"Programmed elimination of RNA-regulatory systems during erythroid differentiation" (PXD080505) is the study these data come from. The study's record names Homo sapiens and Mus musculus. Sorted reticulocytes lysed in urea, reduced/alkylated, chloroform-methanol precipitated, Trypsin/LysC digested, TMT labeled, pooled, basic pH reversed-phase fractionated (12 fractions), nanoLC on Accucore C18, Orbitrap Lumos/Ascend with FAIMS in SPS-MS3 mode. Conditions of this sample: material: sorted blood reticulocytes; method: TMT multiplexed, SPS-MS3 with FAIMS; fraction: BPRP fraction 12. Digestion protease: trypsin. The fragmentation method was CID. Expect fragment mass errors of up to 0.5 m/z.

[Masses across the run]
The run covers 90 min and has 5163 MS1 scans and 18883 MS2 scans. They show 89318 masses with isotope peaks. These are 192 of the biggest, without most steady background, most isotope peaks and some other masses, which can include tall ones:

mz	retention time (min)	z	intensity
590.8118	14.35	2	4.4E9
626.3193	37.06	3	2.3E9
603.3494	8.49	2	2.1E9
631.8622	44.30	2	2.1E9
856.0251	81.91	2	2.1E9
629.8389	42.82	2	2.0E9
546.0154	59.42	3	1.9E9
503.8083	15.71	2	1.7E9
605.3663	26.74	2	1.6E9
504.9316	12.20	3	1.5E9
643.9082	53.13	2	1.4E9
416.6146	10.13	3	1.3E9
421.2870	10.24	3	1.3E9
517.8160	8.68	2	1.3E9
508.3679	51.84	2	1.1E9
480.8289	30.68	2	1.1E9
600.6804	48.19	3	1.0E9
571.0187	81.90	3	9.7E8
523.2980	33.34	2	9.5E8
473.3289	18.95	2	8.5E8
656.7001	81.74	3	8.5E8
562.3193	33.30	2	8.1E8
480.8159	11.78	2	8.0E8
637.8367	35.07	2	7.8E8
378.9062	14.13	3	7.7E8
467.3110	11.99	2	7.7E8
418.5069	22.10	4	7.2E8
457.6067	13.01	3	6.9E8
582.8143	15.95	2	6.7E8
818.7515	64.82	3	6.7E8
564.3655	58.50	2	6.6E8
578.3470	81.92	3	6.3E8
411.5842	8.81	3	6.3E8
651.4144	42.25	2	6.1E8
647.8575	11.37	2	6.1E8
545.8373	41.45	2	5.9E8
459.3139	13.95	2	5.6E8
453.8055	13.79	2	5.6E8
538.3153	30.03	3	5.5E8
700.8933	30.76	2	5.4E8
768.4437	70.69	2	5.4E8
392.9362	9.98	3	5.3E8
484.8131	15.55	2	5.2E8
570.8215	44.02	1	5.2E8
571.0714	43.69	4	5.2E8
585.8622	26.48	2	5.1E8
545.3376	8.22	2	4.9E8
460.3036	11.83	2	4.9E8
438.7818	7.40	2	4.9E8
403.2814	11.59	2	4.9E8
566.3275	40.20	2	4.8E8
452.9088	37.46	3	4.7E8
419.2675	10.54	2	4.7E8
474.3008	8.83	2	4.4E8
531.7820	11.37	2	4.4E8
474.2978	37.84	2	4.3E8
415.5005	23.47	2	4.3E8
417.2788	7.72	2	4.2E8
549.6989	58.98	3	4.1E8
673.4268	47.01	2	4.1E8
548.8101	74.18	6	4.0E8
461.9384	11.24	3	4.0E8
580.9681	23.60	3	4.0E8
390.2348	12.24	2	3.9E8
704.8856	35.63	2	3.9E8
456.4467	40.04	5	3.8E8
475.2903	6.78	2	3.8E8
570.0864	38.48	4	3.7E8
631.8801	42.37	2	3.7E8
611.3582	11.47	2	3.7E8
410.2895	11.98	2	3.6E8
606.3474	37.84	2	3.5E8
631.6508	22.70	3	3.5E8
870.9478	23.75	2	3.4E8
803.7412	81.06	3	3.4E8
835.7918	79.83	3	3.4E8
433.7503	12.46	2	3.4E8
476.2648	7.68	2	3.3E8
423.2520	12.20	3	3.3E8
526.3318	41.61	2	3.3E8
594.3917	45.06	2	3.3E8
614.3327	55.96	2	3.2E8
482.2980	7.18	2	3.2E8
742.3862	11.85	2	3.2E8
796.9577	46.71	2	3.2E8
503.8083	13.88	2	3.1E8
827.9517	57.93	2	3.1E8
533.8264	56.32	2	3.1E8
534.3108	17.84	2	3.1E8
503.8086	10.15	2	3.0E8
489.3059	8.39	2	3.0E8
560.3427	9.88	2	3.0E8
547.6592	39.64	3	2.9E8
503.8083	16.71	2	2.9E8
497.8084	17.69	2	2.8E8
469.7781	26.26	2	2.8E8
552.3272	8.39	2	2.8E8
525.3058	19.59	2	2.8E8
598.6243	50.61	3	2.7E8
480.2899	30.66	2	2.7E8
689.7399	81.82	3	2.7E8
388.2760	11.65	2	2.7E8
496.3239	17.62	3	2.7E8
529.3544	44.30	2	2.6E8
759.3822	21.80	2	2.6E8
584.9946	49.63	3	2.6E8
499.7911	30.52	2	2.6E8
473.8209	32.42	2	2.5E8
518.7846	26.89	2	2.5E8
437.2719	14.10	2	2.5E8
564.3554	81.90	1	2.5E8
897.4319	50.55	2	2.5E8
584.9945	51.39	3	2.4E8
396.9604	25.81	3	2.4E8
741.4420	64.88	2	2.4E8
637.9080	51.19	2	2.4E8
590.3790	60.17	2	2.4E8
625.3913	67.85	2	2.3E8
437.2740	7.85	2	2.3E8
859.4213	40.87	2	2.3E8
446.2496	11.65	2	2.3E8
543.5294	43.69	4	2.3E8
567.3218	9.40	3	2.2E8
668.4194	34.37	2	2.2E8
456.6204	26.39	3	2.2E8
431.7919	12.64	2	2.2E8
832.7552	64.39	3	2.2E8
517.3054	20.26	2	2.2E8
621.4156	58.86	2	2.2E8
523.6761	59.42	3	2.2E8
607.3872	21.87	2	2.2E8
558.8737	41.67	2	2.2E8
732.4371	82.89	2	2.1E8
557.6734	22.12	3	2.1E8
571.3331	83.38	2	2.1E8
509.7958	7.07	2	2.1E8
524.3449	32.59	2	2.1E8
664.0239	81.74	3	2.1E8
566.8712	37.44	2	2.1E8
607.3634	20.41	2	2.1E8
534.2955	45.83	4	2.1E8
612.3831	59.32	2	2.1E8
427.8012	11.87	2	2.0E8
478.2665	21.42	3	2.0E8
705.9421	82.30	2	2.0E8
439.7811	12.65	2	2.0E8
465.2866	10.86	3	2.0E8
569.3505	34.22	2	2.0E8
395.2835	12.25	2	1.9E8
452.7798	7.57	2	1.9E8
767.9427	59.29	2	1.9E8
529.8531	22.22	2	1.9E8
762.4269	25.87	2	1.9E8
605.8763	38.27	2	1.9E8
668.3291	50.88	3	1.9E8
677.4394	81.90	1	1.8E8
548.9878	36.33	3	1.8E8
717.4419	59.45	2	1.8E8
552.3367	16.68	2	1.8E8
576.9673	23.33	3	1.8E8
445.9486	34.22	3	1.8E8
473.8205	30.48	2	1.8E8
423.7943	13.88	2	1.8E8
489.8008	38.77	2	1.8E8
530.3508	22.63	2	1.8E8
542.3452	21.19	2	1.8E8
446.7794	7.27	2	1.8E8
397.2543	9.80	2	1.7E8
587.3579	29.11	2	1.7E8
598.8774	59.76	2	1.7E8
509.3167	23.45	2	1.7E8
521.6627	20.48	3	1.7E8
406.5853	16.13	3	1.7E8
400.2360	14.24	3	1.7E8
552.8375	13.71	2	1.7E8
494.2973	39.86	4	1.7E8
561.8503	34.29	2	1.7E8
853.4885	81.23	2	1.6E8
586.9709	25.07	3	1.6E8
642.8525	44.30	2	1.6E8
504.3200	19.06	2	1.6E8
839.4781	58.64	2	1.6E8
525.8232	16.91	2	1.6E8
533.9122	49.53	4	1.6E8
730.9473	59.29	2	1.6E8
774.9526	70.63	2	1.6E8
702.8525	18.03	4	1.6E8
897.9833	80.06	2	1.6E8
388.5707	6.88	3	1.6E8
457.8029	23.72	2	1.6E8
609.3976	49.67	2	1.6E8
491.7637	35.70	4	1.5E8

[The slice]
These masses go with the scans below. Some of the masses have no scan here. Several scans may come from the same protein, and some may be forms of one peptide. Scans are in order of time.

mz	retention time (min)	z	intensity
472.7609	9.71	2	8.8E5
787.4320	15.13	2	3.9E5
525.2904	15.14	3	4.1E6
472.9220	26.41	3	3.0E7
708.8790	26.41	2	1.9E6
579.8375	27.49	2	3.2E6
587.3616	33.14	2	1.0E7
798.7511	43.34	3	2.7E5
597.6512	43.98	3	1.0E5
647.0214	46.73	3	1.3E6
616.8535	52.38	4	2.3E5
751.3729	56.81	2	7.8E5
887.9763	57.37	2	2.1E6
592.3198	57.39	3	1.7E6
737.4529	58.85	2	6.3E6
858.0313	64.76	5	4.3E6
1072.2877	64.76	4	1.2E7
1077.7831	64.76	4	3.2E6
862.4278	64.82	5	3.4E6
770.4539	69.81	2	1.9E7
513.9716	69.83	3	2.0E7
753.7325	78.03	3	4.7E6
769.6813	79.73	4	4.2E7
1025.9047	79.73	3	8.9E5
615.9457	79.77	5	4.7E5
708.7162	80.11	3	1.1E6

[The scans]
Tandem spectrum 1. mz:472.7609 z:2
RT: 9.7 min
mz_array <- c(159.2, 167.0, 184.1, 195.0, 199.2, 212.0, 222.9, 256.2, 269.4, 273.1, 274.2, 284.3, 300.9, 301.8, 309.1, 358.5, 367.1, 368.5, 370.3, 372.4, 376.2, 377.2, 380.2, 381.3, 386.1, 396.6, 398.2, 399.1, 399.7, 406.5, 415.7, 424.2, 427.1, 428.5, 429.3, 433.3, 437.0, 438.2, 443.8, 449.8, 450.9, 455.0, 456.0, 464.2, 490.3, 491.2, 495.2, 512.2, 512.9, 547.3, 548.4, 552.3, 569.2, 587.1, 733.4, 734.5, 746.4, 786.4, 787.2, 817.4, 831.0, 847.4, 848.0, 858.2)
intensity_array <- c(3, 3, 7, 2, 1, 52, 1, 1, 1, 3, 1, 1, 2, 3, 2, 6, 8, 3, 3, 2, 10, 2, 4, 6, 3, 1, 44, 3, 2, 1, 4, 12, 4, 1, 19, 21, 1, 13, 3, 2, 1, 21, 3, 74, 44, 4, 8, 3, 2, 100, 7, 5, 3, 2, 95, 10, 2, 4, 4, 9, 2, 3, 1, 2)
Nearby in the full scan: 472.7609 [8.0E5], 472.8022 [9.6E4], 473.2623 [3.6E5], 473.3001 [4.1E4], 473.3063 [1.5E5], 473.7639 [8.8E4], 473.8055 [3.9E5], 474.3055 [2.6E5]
Best match: PNWGGGK(tmt)
Probability: 99%
Runners-up: none found
Annotated peaks: y1 (376.2), y2 (433.3), y3 (490.3), y4 (547.3), y5 (733.4), y6 (847.4), y6(2+) (424.2), b2 (212.0), b3 (398.2), b4 (455.0), b5 (512.2), b6 (569.2), b2-NH3 (195.0), b3-H2O (380.2), b4-NH3 (438.2), b5-NH3 (495.2), b6-NH3 (552.3), a2 (184.1), a3 (370.3), p-H2O(2+) (464.2), imm W (159.2), y1 M+1 (377.2), b3 M+1 (399.1), b4 M+1 (456.0), y3 M+1 (491.2), y4 M+1 (548.4), y5 M+1 (734.5)

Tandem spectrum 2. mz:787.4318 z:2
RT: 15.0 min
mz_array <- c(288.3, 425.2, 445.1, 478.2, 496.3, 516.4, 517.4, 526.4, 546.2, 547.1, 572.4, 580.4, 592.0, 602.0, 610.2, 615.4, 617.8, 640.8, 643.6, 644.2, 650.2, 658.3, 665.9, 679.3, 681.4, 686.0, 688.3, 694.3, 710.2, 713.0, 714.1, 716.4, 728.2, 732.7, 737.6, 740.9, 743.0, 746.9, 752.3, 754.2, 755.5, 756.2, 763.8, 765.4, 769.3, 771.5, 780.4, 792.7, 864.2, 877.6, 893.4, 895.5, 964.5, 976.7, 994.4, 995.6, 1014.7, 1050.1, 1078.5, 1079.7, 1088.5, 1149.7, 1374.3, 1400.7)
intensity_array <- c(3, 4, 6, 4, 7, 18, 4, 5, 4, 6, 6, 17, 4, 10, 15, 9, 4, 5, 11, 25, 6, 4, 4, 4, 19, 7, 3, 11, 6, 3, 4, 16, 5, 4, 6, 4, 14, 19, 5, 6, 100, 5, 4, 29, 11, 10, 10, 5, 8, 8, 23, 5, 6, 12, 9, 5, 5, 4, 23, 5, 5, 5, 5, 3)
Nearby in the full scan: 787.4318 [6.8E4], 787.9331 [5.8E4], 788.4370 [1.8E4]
Best match: SVTHANALTVM(ox)GK(tmt)
Probability: 99%
Runners-up: none found
Annotated peaks: y3 (580.4), y4 (679.3), y5 (780.4), y6 (893.4), y7 (964.5), y8 (1078.5), y9 (1149.7), y10(2+) (644.2), y11(2+) (694.3), b3 (288.3), b4 (425.2), b5 (496.3), b6 (610.2), b7 (681.4), b9 (895.5), b10 (994.4), b5-H2O (478.2), b10 M+1 (995.6), y8 M+1 (1079.7)

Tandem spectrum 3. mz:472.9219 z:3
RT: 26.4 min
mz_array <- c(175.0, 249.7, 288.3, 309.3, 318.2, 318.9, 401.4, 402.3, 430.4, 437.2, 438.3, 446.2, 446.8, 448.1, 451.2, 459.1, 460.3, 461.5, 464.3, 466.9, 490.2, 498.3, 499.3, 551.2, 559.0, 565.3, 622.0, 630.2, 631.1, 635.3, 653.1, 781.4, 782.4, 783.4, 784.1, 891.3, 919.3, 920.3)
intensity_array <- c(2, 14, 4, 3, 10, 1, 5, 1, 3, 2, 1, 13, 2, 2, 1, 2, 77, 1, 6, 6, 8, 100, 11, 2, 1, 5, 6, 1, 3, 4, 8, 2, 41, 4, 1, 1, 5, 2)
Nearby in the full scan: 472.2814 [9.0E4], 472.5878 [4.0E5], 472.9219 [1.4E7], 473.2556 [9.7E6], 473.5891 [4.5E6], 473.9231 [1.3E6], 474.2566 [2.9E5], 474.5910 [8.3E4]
Best match: (tmt)-MEYEHPIIR
Probability: 99%
Runners-up: none found
Annotated peaks: y2 (288.3), y3 (401.4), y4 (498.3), y4(2+) (249.7), y5(2+) (318.2), y7(2+) (464.3), b2 (490.2), b3 (653.1), b4 (782.4), b5 (919.3), b5(2+) (460.3), b7(2+) (565.3), b8(2+) (622.0), y5-H2O(2+) (309.3), p-H2O(3+) (466.9), y3 M+1 (402.3), y4 M+1 (499.3), b4 M+1 (783.4), b5 M+1 (920.3)

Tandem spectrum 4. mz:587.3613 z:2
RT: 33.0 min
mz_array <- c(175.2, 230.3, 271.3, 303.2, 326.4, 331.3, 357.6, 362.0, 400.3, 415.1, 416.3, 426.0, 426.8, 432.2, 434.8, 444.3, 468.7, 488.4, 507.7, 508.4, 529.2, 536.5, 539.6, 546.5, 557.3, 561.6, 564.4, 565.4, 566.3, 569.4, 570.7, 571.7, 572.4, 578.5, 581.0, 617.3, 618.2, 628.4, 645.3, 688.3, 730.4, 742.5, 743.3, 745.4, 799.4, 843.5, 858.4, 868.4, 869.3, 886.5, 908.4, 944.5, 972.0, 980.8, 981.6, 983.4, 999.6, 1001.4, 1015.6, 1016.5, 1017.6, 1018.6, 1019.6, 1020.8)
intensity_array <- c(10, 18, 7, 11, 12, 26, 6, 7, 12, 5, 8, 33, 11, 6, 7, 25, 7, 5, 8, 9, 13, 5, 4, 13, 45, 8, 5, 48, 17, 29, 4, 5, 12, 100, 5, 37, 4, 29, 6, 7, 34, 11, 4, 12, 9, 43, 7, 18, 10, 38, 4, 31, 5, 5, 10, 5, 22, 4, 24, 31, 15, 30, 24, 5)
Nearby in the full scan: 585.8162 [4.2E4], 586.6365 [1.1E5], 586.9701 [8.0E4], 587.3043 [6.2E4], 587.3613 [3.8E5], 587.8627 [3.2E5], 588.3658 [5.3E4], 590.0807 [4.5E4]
Best match: (tmt)-TILANGSLR
Probability: 99%
Runners-up: none found
Annotated peaks: y1 (175.2), y4 (432.2), y6 (617.3), y7 (730.4), y8 (843.5), b1 (331.3), b2 (444.3), b3 (557.3), b4 (628.4), b5 (742.5), b6 (799.4), b7 (886.5), b8 (999.6), y2-NH3 (271.3), b7-H2O (868.4), b8-H2O (981.6), a1 (303.2), a2 (416.3), p-H2O(2+) (578.5), y6 M+1 (618.2), b7-H2O M+1 (869.3)

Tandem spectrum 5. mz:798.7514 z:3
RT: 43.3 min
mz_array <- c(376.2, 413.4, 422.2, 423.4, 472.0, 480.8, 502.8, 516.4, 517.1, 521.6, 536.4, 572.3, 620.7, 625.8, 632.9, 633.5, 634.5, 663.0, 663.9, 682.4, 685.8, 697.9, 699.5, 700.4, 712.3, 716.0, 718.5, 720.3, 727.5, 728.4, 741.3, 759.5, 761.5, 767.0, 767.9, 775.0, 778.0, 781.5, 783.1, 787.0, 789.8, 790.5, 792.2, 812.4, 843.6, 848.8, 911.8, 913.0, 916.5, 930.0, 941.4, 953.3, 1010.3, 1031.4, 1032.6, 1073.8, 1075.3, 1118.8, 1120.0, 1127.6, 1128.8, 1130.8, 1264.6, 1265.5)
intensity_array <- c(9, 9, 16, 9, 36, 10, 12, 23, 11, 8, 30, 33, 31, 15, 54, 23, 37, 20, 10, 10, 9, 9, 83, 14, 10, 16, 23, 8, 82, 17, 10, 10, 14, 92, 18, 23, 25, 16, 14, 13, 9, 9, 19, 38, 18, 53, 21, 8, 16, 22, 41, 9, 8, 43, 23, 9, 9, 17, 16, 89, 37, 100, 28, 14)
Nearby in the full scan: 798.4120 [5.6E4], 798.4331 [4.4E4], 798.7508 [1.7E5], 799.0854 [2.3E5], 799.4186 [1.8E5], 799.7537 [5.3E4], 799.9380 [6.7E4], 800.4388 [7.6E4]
Best match: (tmt)-NLDSTTVAVHGEEIYC(cam)K(tmt)
Probability: 99%
Runners-up: none found
Annotated peaks: y1 (376.2), y2 (536.4), y3 (699.5), y4 (812.4), y5 (941.4), y7 (1127.6), y8 (1264.6), y8(2+) (632.9), b3 (572.3), b8(2+) (516.4), b9 (1130.8), b10(2+) (634.5), b11(2+) (663.0), b12(2+) (727.5), b13(2+) (792.2), b14(2+) (848.8), b15(2+) (930.0), b16(2+) (1010.3), b13-H2O(2+) (783.1), y9(2+) or y3-NH3 (682.4), y3 M+1 (700.4), y7 M+1 (1128.8), y8 M+1 (1265.5)

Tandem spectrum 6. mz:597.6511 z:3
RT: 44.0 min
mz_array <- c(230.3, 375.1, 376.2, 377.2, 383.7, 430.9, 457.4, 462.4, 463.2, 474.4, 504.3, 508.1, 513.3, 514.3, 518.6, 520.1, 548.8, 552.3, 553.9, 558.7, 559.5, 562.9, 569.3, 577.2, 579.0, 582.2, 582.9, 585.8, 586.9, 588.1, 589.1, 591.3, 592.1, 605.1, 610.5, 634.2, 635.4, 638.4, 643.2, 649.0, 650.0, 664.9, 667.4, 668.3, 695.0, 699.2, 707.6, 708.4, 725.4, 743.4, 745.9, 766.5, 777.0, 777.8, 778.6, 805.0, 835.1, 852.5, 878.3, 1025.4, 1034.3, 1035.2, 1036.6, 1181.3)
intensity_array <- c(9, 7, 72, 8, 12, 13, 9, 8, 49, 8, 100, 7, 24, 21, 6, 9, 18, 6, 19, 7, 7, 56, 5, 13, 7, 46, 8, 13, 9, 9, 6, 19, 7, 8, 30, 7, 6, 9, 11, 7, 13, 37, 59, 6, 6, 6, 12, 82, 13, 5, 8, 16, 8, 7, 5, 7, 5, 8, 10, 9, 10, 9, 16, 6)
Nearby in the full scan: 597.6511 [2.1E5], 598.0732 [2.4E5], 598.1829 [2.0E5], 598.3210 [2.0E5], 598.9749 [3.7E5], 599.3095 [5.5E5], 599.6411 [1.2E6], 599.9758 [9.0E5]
Best match: (tmt)-DPYTATM(ox)VGFSK(tmt)
Probability: 99%
Runners-up: none found
Annotated peaks: y1 (376.2), y2 (463.2), y3 (610.5), y4 (667.4), y5 (766.5), y5(2+) (383.7), y6(2+) (457.4), y7(2+) (508.1), b3 (605.1), b6 (878.3), b7 (1025.4), b7(2+) (513.3), b8(2+) (562.9), b9(2+) (591.3), b10(2+) (664.9), b11(2+) (708.4), b6-H2O(2+) (430.9), b7-H2O(2+) (504.3), b8-H2O(2+) (553.9), b9-H2O(2+) (582.2), a3 (577.2), y1 M+1 (377.2), y4 M+1 (668.3)

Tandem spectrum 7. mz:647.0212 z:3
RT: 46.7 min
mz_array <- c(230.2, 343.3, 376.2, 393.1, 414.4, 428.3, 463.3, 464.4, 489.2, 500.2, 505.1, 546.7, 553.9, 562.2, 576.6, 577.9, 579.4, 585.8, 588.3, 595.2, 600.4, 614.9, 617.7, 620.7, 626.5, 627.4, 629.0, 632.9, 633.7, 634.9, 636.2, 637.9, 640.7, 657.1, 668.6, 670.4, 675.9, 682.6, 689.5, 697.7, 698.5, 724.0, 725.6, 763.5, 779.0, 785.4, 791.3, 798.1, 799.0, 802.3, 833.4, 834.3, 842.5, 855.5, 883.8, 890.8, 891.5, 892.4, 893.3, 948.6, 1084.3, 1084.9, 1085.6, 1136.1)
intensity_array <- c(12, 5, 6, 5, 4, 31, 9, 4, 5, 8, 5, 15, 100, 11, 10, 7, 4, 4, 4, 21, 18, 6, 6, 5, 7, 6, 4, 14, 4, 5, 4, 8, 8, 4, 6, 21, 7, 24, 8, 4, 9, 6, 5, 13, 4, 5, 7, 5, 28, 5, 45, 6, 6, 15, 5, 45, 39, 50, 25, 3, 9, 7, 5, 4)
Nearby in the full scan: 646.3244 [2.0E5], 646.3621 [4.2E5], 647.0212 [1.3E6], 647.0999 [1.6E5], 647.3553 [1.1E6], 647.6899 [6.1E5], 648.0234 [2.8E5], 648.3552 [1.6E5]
Best match: (tmt)-LAGEGQAIDGAELSK(tmt) with a sodium ion in place of a proton (+21.982 Da); the site is not settled
Probability: 90%
Runners-up: none found
Annotated peaks: y1 (376.2), y2 (463.3), y3 (576.6), y6 (855.5), y6(2+) (428.3), y9(2+) (577.9), y11(2+) (670.4), y13(2+) (763.5), y14(2+) (799.0), b1 (343.3), b2 (414.4), b4 (600.4), b6 (785.4), b12(2+) (682.6), y10-H2O(2+) (632.9), b10-H2O(2+) (562.2), y2 M+1 (464.4)

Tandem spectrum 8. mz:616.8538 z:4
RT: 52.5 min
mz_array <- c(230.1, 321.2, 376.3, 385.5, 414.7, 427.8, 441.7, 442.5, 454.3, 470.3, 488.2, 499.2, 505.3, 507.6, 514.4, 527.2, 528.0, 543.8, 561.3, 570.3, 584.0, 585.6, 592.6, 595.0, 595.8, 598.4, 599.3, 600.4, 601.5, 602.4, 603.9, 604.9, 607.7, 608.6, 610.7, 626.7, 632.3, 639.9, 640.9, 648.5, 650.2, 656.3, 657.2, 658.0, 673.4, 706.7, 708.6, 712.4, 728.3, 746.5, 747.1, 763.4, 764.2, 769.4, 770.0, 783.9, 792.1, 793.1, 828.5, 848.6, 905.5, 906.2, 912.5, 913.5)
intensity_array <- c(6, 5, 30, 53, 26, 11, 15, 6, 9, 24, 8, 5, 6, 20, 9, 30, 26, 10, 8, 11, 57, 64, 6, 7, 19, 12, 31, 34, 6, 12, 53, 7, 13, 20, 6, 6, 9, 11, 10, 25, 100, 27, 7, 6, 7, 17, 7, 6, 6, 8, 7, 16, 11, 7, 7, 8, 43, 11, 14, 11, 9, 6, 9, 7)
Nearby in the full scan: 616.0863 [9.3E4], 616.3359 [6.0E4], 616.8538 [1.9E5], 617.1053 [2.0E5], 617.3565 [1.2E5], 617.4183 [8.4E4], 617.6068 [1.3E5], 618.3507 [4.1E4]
Best match: (tmt)-SHAEDLGNLEGVK(tmt)PAVLTR
Probability: 99%
Runners-up: none found
Annotated peaks: y4 (488.2), y6 (656.3), y7(2+) (507.6), y9(2+) (585.6), y10(2+) (650.2), y11(2+) (706.7), y12(2+) (763.4), y13(2+) (792.1), y14(2+) (848.6), y15(2+) (906.2), b2 (454.3), b5 (769.4), b5(2+) (385.5), b6(2+) (441.7), b8(2+) (527.2), b9(2+) (584.0), b10(2+) (648.5), b13(3+) (603.9), b7(2+) or y4-H2O (470.3), y6 M+1 (657.2)

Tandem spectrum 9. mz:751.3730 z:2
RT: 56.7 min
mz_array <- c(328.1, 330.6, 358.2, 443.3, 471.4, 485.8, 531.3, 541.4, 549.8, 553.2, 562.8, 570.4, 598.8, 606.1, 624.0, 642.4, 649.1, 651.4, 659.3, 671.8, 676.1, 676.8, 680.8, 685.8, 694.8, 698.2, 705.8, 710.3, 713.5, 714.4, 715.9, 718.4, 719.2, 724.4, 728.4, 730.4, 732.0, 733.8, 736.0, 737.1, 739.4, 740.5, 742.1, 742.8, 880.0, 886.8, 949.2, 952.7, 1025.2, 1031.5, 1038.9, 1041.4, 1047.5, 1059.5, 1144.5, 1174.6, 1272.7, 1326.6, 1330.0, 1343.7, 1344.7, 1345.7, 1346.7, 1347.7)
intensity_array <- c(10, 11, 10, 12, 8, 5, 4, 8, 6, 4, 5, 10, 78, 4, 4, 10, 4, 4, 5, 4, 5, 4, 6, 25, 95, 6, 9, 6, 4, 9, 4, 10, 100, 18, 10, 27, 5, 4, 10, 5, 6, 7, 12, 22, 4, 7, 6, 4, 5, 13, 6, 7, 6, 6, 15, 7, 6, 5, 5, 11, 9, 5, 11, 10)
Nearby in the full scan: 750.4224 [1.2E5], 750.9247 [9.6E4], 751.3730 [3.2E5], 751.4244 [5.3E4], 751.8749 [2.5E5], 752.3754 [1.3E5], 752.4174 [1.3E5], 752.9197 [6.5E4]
Best match: unassigned

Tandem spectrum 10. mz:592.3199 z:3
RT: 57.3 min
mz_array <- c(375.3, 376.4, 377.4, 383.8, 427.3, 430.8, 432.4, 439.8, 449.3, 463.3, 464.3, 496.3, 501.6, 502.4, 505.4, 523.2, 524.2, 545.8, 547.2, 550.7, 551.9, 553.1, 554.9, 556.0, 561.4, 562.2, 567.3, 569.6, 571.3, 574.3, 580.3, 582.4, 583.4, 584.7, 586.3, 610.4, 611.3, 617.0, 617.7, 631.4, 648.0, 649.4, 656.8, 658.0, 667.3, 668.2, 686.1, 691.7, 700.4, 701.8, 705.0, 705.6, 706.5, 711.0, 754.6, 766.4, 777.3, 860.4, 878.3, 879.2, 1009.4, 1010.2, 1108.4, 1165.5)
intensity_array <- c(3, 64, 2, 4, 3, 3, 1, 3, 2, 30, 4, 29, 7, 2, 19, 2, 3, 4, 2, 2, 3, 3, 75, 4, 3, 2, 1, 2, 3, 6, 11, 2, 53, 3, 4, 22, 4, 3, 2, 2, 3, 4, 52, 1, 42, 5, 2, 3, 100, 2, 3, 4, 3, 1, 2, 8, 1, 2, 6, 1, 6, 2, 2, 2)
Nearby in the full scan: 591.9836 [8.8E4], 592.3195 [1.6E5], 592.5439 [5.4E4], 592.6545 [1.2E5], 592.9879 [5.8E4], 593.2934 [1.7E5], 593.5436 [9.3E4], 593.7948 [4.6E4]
Against scan 6, the neutral mass is about 15.99 Da lighter. Shared peaks include scan 6's b6, y1, y2, y3, y4 and y5. Shifted by that mass, divided by the ion's charge: that scan's b7 to 1009.4, b7(2+) to 505.4, b8(2+) to 554.9, b9(2+) to 583.4, b10(2+) to 656.8.
Best match: (tmt)-DPYTATMVGFSK(tmt)
Probability: 99%
Runners-up: none found
Annotated peaks: y1 (376.4), y2 (463.3), y3 (610.4), y4 (667.3), y5 (766.4), b6 (878.3), b6(2+) (439.8), b7 (1009.4), b7(2+) (505.4), b8(2+) (554.9), b9(2+) (583.4), b10(2+) (656.8), b11(2+) (700.4), y4-H2O (649.4), b7-H2O(2+) (496.3), b9-H2O(2+) (574.3), y1 M+1 (377.4), y2 M+1 (464.3), y3 M+1 (611.3), y4 M+1 (668.2), b6 M+1 (879.2)

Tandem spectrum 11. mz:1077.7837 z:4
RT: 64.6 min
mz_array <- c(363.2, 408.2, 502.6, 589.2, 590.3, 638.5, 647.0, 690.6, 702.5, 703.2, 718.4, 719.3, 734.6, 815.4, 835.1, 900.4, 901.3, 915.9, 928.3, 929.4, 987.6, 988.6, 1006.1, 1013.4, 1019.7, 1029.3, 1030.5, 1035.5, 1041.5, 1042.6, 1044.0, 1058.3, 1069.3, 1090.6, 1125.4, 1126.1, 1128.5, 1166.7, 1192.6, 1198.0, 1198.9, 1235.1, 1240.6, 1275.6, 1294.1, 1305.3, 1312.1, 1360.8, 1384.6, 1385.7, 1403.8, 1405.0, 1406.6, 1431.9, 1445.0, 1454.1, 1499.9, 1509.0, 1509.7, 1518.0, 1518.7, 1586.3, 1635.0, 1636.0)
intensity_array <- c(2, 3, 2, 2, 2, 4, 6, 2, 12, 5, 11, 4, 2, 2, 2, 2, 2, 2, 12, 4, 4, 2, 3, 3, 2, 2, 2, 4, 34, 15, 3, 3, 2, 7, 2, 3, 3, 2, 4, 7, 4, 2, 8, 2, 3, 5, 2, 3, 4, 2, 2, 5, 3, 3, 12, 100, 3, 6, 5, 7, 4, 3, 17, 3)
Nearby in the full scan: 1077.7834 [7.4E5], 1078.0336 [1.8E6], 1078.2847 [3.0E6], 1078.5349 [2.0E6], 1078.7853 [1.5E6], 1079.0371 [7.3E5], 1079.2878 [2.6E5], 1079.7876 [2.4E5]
Best match: (tmt)-SGGASEPLLPHQPSLETQLYC(cam)GQAEGGSEGPSTSGTLK(tmt) with a sodium ion in place of a proton (+21.982 Da) (unlocalised)
Probability: 90%
Runners-up: none found
Annotated peaks: y13 (1406.6), y18(2+) (987.6), b5 (589.2), b6 (718.4), b7 (815.4), b8 (928.3), b9 (1041.5), b12 (1403.8), b12(2+) (702.5), y26-NH3(2+) (1445.0), y22(2+) or y33(3+) (1240.6), b6 M+1 (719.3), b8 M+1 (929.4), b9 M+1 (1042.6)

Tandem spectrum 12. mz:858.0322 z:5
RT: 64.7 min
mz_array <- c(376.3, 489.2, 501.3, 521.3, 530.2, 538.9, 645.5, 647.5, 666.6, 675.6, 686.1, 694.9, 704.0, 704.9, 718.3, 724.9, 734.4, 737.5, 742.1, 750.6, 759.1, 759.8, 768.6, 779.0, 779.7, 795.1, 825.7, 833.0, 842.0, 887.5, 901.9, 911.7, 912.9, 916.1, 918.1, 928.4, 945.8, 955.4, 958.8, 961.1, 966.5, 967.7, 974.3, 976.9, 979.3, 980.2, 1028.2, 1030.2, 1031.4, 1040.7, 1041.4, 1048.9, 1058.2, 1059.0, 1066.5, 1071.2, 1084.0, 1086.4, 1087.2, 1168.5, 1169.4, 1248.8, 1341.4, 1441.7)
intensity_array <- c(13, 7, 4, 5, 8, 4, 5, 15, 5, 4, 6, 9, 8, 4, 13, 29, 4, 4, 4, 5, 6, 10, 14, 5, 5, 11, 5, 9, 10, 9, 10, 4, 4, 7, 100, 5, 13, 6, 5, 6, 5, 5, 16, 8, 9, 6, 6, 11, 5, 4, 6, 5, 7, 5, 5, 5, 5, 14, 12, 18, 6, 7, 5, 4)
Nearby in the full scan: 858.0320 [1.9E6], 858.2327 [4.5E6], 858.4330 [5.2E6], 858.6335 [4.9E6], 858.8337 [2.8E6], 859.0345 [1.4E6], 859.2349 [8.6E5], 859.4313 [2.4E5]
Against scan 11, this peptide measures about 21.98 Da lighter. Recurring here: scan 11's b6 and b8. Moved by the same mass, divided by the ion's charge: scan 11's y18(2+) to 976.9.
Best match: (tmt)-SGGASEPLLPHQPSLETQLYC(cam)GQAEGGSEGPSTSGTLK(tmt)
Probability: 90%
Runners-up: none found
Annotated peaks: y1 (376.3), y2 (489.2), y4 (647.5), y5 (734.4), y9(2+) (538.9), y13(2+) (704.0), y14(2+) (768.6), y18(2+) (976.9), y19(2+) (1058.2), b6 (718.3), b8 (928.4), b18(2+) (1030.2), b19(2+) (1086.4), b20(2+) (1168.5), b24(3+) (918.1)

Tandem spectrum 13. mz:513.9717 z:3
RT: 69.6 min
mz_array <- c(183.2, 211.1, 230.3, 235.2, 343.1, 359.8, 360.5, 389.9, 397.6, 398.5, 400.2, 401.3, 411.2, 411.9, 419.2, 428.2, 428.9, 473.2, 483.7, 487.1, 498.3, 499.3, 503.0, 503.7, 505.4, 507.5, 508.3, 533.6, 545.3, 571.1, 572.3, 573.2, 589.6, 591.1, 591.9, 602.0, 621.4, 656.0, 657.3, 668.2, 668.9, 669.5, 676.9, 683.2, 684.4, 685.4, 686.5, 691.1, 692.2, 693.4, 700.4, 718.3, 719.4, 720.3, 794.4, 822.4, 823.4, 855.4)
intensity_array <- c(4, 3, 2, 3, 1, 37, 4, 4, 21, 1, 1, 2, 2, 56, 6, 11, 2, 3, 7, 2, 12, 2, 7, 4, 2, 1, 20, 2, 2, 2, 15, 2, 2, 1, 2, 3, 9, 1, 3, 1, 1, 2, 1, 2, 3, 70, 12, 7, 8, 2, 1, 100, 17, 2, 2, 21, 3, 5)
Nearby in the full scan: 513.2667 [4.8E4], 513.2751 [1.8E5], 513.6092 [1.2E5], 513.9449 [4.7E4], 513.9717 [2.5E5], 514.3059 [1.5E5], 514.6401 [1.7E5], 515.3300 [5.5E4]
Best match: (tmt)-GWVIHPLGLYR
Probability: 99%
Runners-up: none found
Annotated peaks: y4 (508.3), y5 (621.4), y6 (718.3), y6(2+) (359.8), y7 (855.4), y7(2+) (428.2), b2 (473.2), b3 (572.3), b4 (685.4), b5 (822.4), b5(2+) (411.9), b9(2+) (602.0), b3 M+1 (573.2), b4 M+1 (686.5), y6 M+1 (719.4), b5 M+1 (823.4)

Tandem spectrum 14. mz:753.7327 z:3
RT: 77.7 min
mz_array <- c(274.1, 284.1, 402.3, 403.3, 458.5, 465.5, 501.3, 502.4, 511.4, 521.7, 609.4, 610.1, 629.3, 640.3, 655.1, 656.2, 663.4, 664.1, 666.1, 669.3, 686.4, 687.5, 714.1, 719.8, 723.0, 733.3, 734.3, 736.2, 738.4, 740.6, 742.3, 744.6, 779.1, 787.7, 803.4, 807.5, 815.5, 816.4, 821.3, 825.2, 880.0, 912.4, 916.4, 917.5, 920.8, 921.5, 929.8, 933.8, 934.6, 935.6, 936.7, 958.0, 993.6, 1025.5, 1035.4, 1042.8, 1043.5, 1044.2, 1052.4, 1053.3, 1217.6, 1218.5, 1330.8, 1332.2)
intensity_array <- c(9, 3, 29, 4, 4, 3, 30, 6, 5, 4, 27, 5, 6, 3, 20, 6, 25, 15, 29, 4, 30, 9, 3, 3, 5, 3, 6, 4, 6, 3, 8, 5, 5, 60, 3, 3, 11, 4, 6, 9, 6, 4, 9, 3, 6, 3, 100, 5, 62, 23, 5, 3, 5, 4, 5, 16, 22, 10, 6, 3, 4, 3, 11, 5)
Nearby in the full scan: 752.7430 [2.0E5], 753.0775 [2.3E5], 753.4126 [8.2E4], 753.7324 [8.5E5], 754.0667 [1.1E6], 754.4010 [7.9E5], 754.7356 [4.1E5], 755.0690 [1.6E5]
Best match: (tmt)-VEEFSLPDALNEGQVQVR
Probability: 99%
Runners-up: none found
Annotated peaks: y2 (274.1), y3 (402.3), y4 (501.3), y5 (629.3), y6 (686.4), y7 (815.5), y9 (1042.8), y12(2+) (663.4), b2 (458.5), b4 (734.3), b6 (934.6), b9 (1217.6), b9(2+) (609.4), b10 (1330.8), b10(2+) (666.1), b11(2+) (723.0), b12(2+) (787.7), b14(2+) (880.0), b15(2+) (929.8), b16(2+) (993.6), b5-H2O (803.4), b6-H2O (916.4), y3 M+1 (403.3), y4 M+1 (502.4), y6 M+1 (687.5), y7 M+1 (816.4), b6-H2O M+1 (917.5), b6 M+1 (935.6), b9 M+1 (1218.5)

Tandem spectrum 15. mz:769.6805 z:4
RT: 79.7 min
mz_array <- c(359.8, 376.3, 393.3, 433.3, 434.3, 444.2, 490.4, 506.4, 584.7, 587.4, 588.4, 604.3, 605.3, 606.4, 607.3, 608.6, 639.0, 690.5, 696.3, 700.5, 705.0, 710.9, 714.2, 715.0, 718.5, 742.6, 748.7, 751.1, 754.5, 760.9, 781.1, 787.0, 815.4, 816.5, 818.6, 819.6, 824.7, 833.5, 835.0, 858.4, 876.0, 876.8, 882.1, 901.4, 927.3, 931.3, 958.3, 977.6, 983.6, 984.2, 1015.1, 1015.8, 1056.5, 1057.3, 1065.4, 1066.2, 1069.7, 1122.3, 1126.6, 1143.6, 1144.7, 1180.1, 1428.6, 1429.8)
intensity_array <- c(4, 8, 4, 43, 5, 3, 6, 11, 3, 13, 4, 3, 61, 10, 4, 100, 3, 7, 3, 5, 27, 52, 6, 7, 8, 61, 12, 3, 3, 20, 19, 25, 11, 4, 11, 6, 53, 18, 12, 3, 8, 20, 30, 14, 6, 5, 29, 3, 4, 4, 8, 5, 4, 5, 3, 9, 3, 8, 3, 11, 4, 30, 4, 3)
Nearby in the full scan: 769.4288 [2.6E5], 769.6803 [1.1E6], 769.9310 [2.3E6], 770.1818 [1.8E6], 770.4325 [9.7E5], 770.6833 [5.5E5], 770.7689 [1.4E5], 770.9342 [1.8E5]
Best match: (tmt)-YLPSPAK(tmt)PDPNLYNTLDLN(deam)GGK(tmt)
Probability: 98%
Runners-up: none found
Annotated peaks: y1 (376.3), y2 (433.3), y3 (490.4), y4 (605.3), y5 (718.5), y5(2+) (359.8), y6 (833.5), y15(2+) (931.3), b1 (393.3), b2 (506.4), b4 (690.5), b6 (858.4), b7(2+) (608.6), b12(2+) (876.8), b13(2+) (958.3), b14(2+) (1015.1), b16(2+) (1122.3), b17(2+) (1180.1), y4-H2O (587.4), y5-H2O (700.5), y6-H2O (815.4), y9-H2O (1143.6), y2 M+1 (434.3), y4 M+1 (606.4)

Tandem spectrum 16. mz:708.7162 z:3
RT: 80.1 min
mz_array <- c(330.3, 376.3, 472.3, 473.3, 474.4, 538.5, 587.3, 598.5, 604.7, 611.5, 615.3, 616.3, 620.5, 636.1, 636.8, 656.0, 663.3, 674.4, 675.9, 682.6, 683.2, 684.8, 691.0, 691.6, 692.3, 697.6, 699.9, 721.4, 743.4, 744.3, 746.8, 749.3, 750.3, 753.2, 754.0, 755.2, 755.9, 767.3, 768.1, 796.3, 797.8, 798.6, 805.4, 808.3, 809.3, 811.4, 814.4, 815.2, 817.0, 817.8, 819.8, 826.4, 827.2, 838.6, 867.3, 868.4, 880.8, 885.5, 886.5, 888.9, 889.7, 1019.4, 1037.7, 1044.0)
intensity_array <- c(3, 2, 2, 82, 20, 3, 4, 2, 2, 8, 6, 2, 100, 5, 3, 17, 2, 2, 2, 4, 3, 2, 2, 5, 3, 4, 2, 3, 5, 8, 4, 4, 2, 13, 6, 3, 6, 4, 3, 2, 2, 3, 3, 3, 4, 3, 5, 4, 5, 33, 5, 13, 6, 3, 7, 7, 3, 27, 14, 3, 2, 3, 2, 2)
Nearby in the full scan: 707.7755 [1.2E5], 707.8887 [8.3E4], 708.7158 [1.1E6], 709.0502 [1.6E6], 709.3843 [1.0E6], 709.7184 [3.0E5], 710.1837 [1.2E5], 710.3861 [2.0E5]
Best match: ISFPAVQAAPSFSNSFPK(tmt)
Probability: 99%
Runners-up: none found
Annotated peaks: y1 (376.3), y2 (473.3), y9(2+) (620.5), y10(2+) (656.0), y15(2+) (888.9), b6 (615.3), b7 (743.4), b8 (814.4), b9 (885.5), b15(2+) (753.2), b16(2+) (826.4), y9-H2O(2+) (611.5), b16-H2O(2+) (817.8), y2 M+1 (474.4), b6 M+1 (616.3), b9 M+1 (886.5)

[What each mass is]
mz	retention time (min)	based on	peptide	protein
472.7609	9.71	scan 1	PNWGGGK(tmt)	Csrp1
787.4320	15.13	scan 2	SVTHANALTVM(ox)GK(tmt)	Slc4a1
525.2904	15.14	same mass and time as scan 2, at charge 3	SVTHANALTVM(ox)GK(tmt)	Slc4a1
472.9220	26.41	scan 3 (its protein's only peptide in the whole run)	(tmt)-MEYEHPIIR	Ercc6l (rests on one peptide)
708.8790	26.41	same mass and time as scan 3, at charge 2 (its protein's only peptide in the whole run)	(tmt)-MEYEHPIIR	Ercc6l (rests on one peptide)
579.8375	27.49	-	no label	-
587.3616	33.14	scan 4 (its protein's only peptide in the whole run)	(tmt)-TILANGSLR	Eif2b2 (rests on one peptide)
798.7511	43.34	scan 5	(tmt)-NLDSTTVAVHGEEIYC(cam)K(tmt)	Csrp1
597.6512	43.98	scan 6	(tmt)-DPYTATM(ox)VGFSK(tmt)	Tbc1d15
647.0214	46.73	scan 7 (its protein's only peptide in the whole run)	(tmt)-LAGEGQAIDGAELSK(tmt) with a sodium ion in place of a proton (+21.982 Da) (unlocalised)	Wdr37 (rests on one peptide)
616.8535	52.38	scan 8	(tmt)-SHAEDLGNLEGVK(tmt)PAVLTR	Slc4a1
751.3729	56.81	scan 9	no label	-
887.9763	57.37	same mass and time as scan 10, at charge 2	(tmt)-DPYTATMVGFSK(tmt)	Tbc1d15
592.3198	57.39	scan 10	(tmt)-DPYTATMVGFSK(tmt)	Tbc1d15
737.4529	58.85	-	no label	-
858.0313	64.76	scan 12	(tmt)-SGGASEPLLPHQPSLETQLYC(cam)GQAEGGSEGPSTSGTLK(tmt)	Slc4a1
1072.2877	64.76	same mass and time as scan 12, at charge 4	(tmt)-SGGASEPLLPHQPSLETQLYC(cam)GQAEGGSEGPSTSGTLK(tmt)	Slc4a1
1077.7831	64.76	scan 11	(tmt)-SGGASEPLLPHQPSLETQLYC(cam)GQAEGGSEGPSTSGTLK(tmt), carrying a sodium ion in place of a proton (+21.982 Da) at an undetermined site	Slc4a1
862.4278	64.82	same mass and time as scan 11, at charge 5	(tmt)-SGGASEPLLPHQPSLETQLYC(cam)GQAEGGSEGPSTSGTLK(tmt) and a sodium ion in place of a proton (+21.982 Da), position not fixed by the fragments	Slc4a1
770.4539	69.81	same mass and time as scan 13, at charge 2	(tmt)-GWVIHPLGLYR	Slc4a1
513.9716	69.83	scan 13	(tmt)-GWVIHPLGLYR	Slc4a1
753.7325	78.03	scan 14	(tmt)-VEEFSLPDALNEGQVQVR	Ptgr2
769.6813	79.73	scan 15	(tmt)-YLPSPAK(tmt)PDPNLYNTLDLN(deam)GGK(tmt)	Slc4a1
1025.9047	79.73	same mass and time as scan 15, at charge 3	(tmt)-YLPSPAK(tmt)PDPNLYNTLDLN(deam)GGK(tmt)	Slc4a1
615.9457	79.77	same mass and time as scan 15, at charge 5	(tmt)-YLPSPAK(tmt)PDPNLYNTLDLN(deam)GGK(tmt)	Slc4a1
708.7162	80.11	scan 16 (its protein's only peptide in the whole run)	ISFPAVQAAPSFSNSFPK(tmt)	Wars1 (rests on one peptide)

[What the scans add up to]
- Scans 1 and 5: 2 peptides of Cysteine and glycine-rich protein 1 (Csrp1, P97315). These scans cover residues 2-8 and 43-59 of its 193 residues.
- Scans 2, 8, 11, 12, 13 and 15: 5 peptides of Band 3 anion transport protein (Slc4a1, P04919). These scans cover residues 176-232, 360-381, 665-675 and 749-761 of its 929 residues.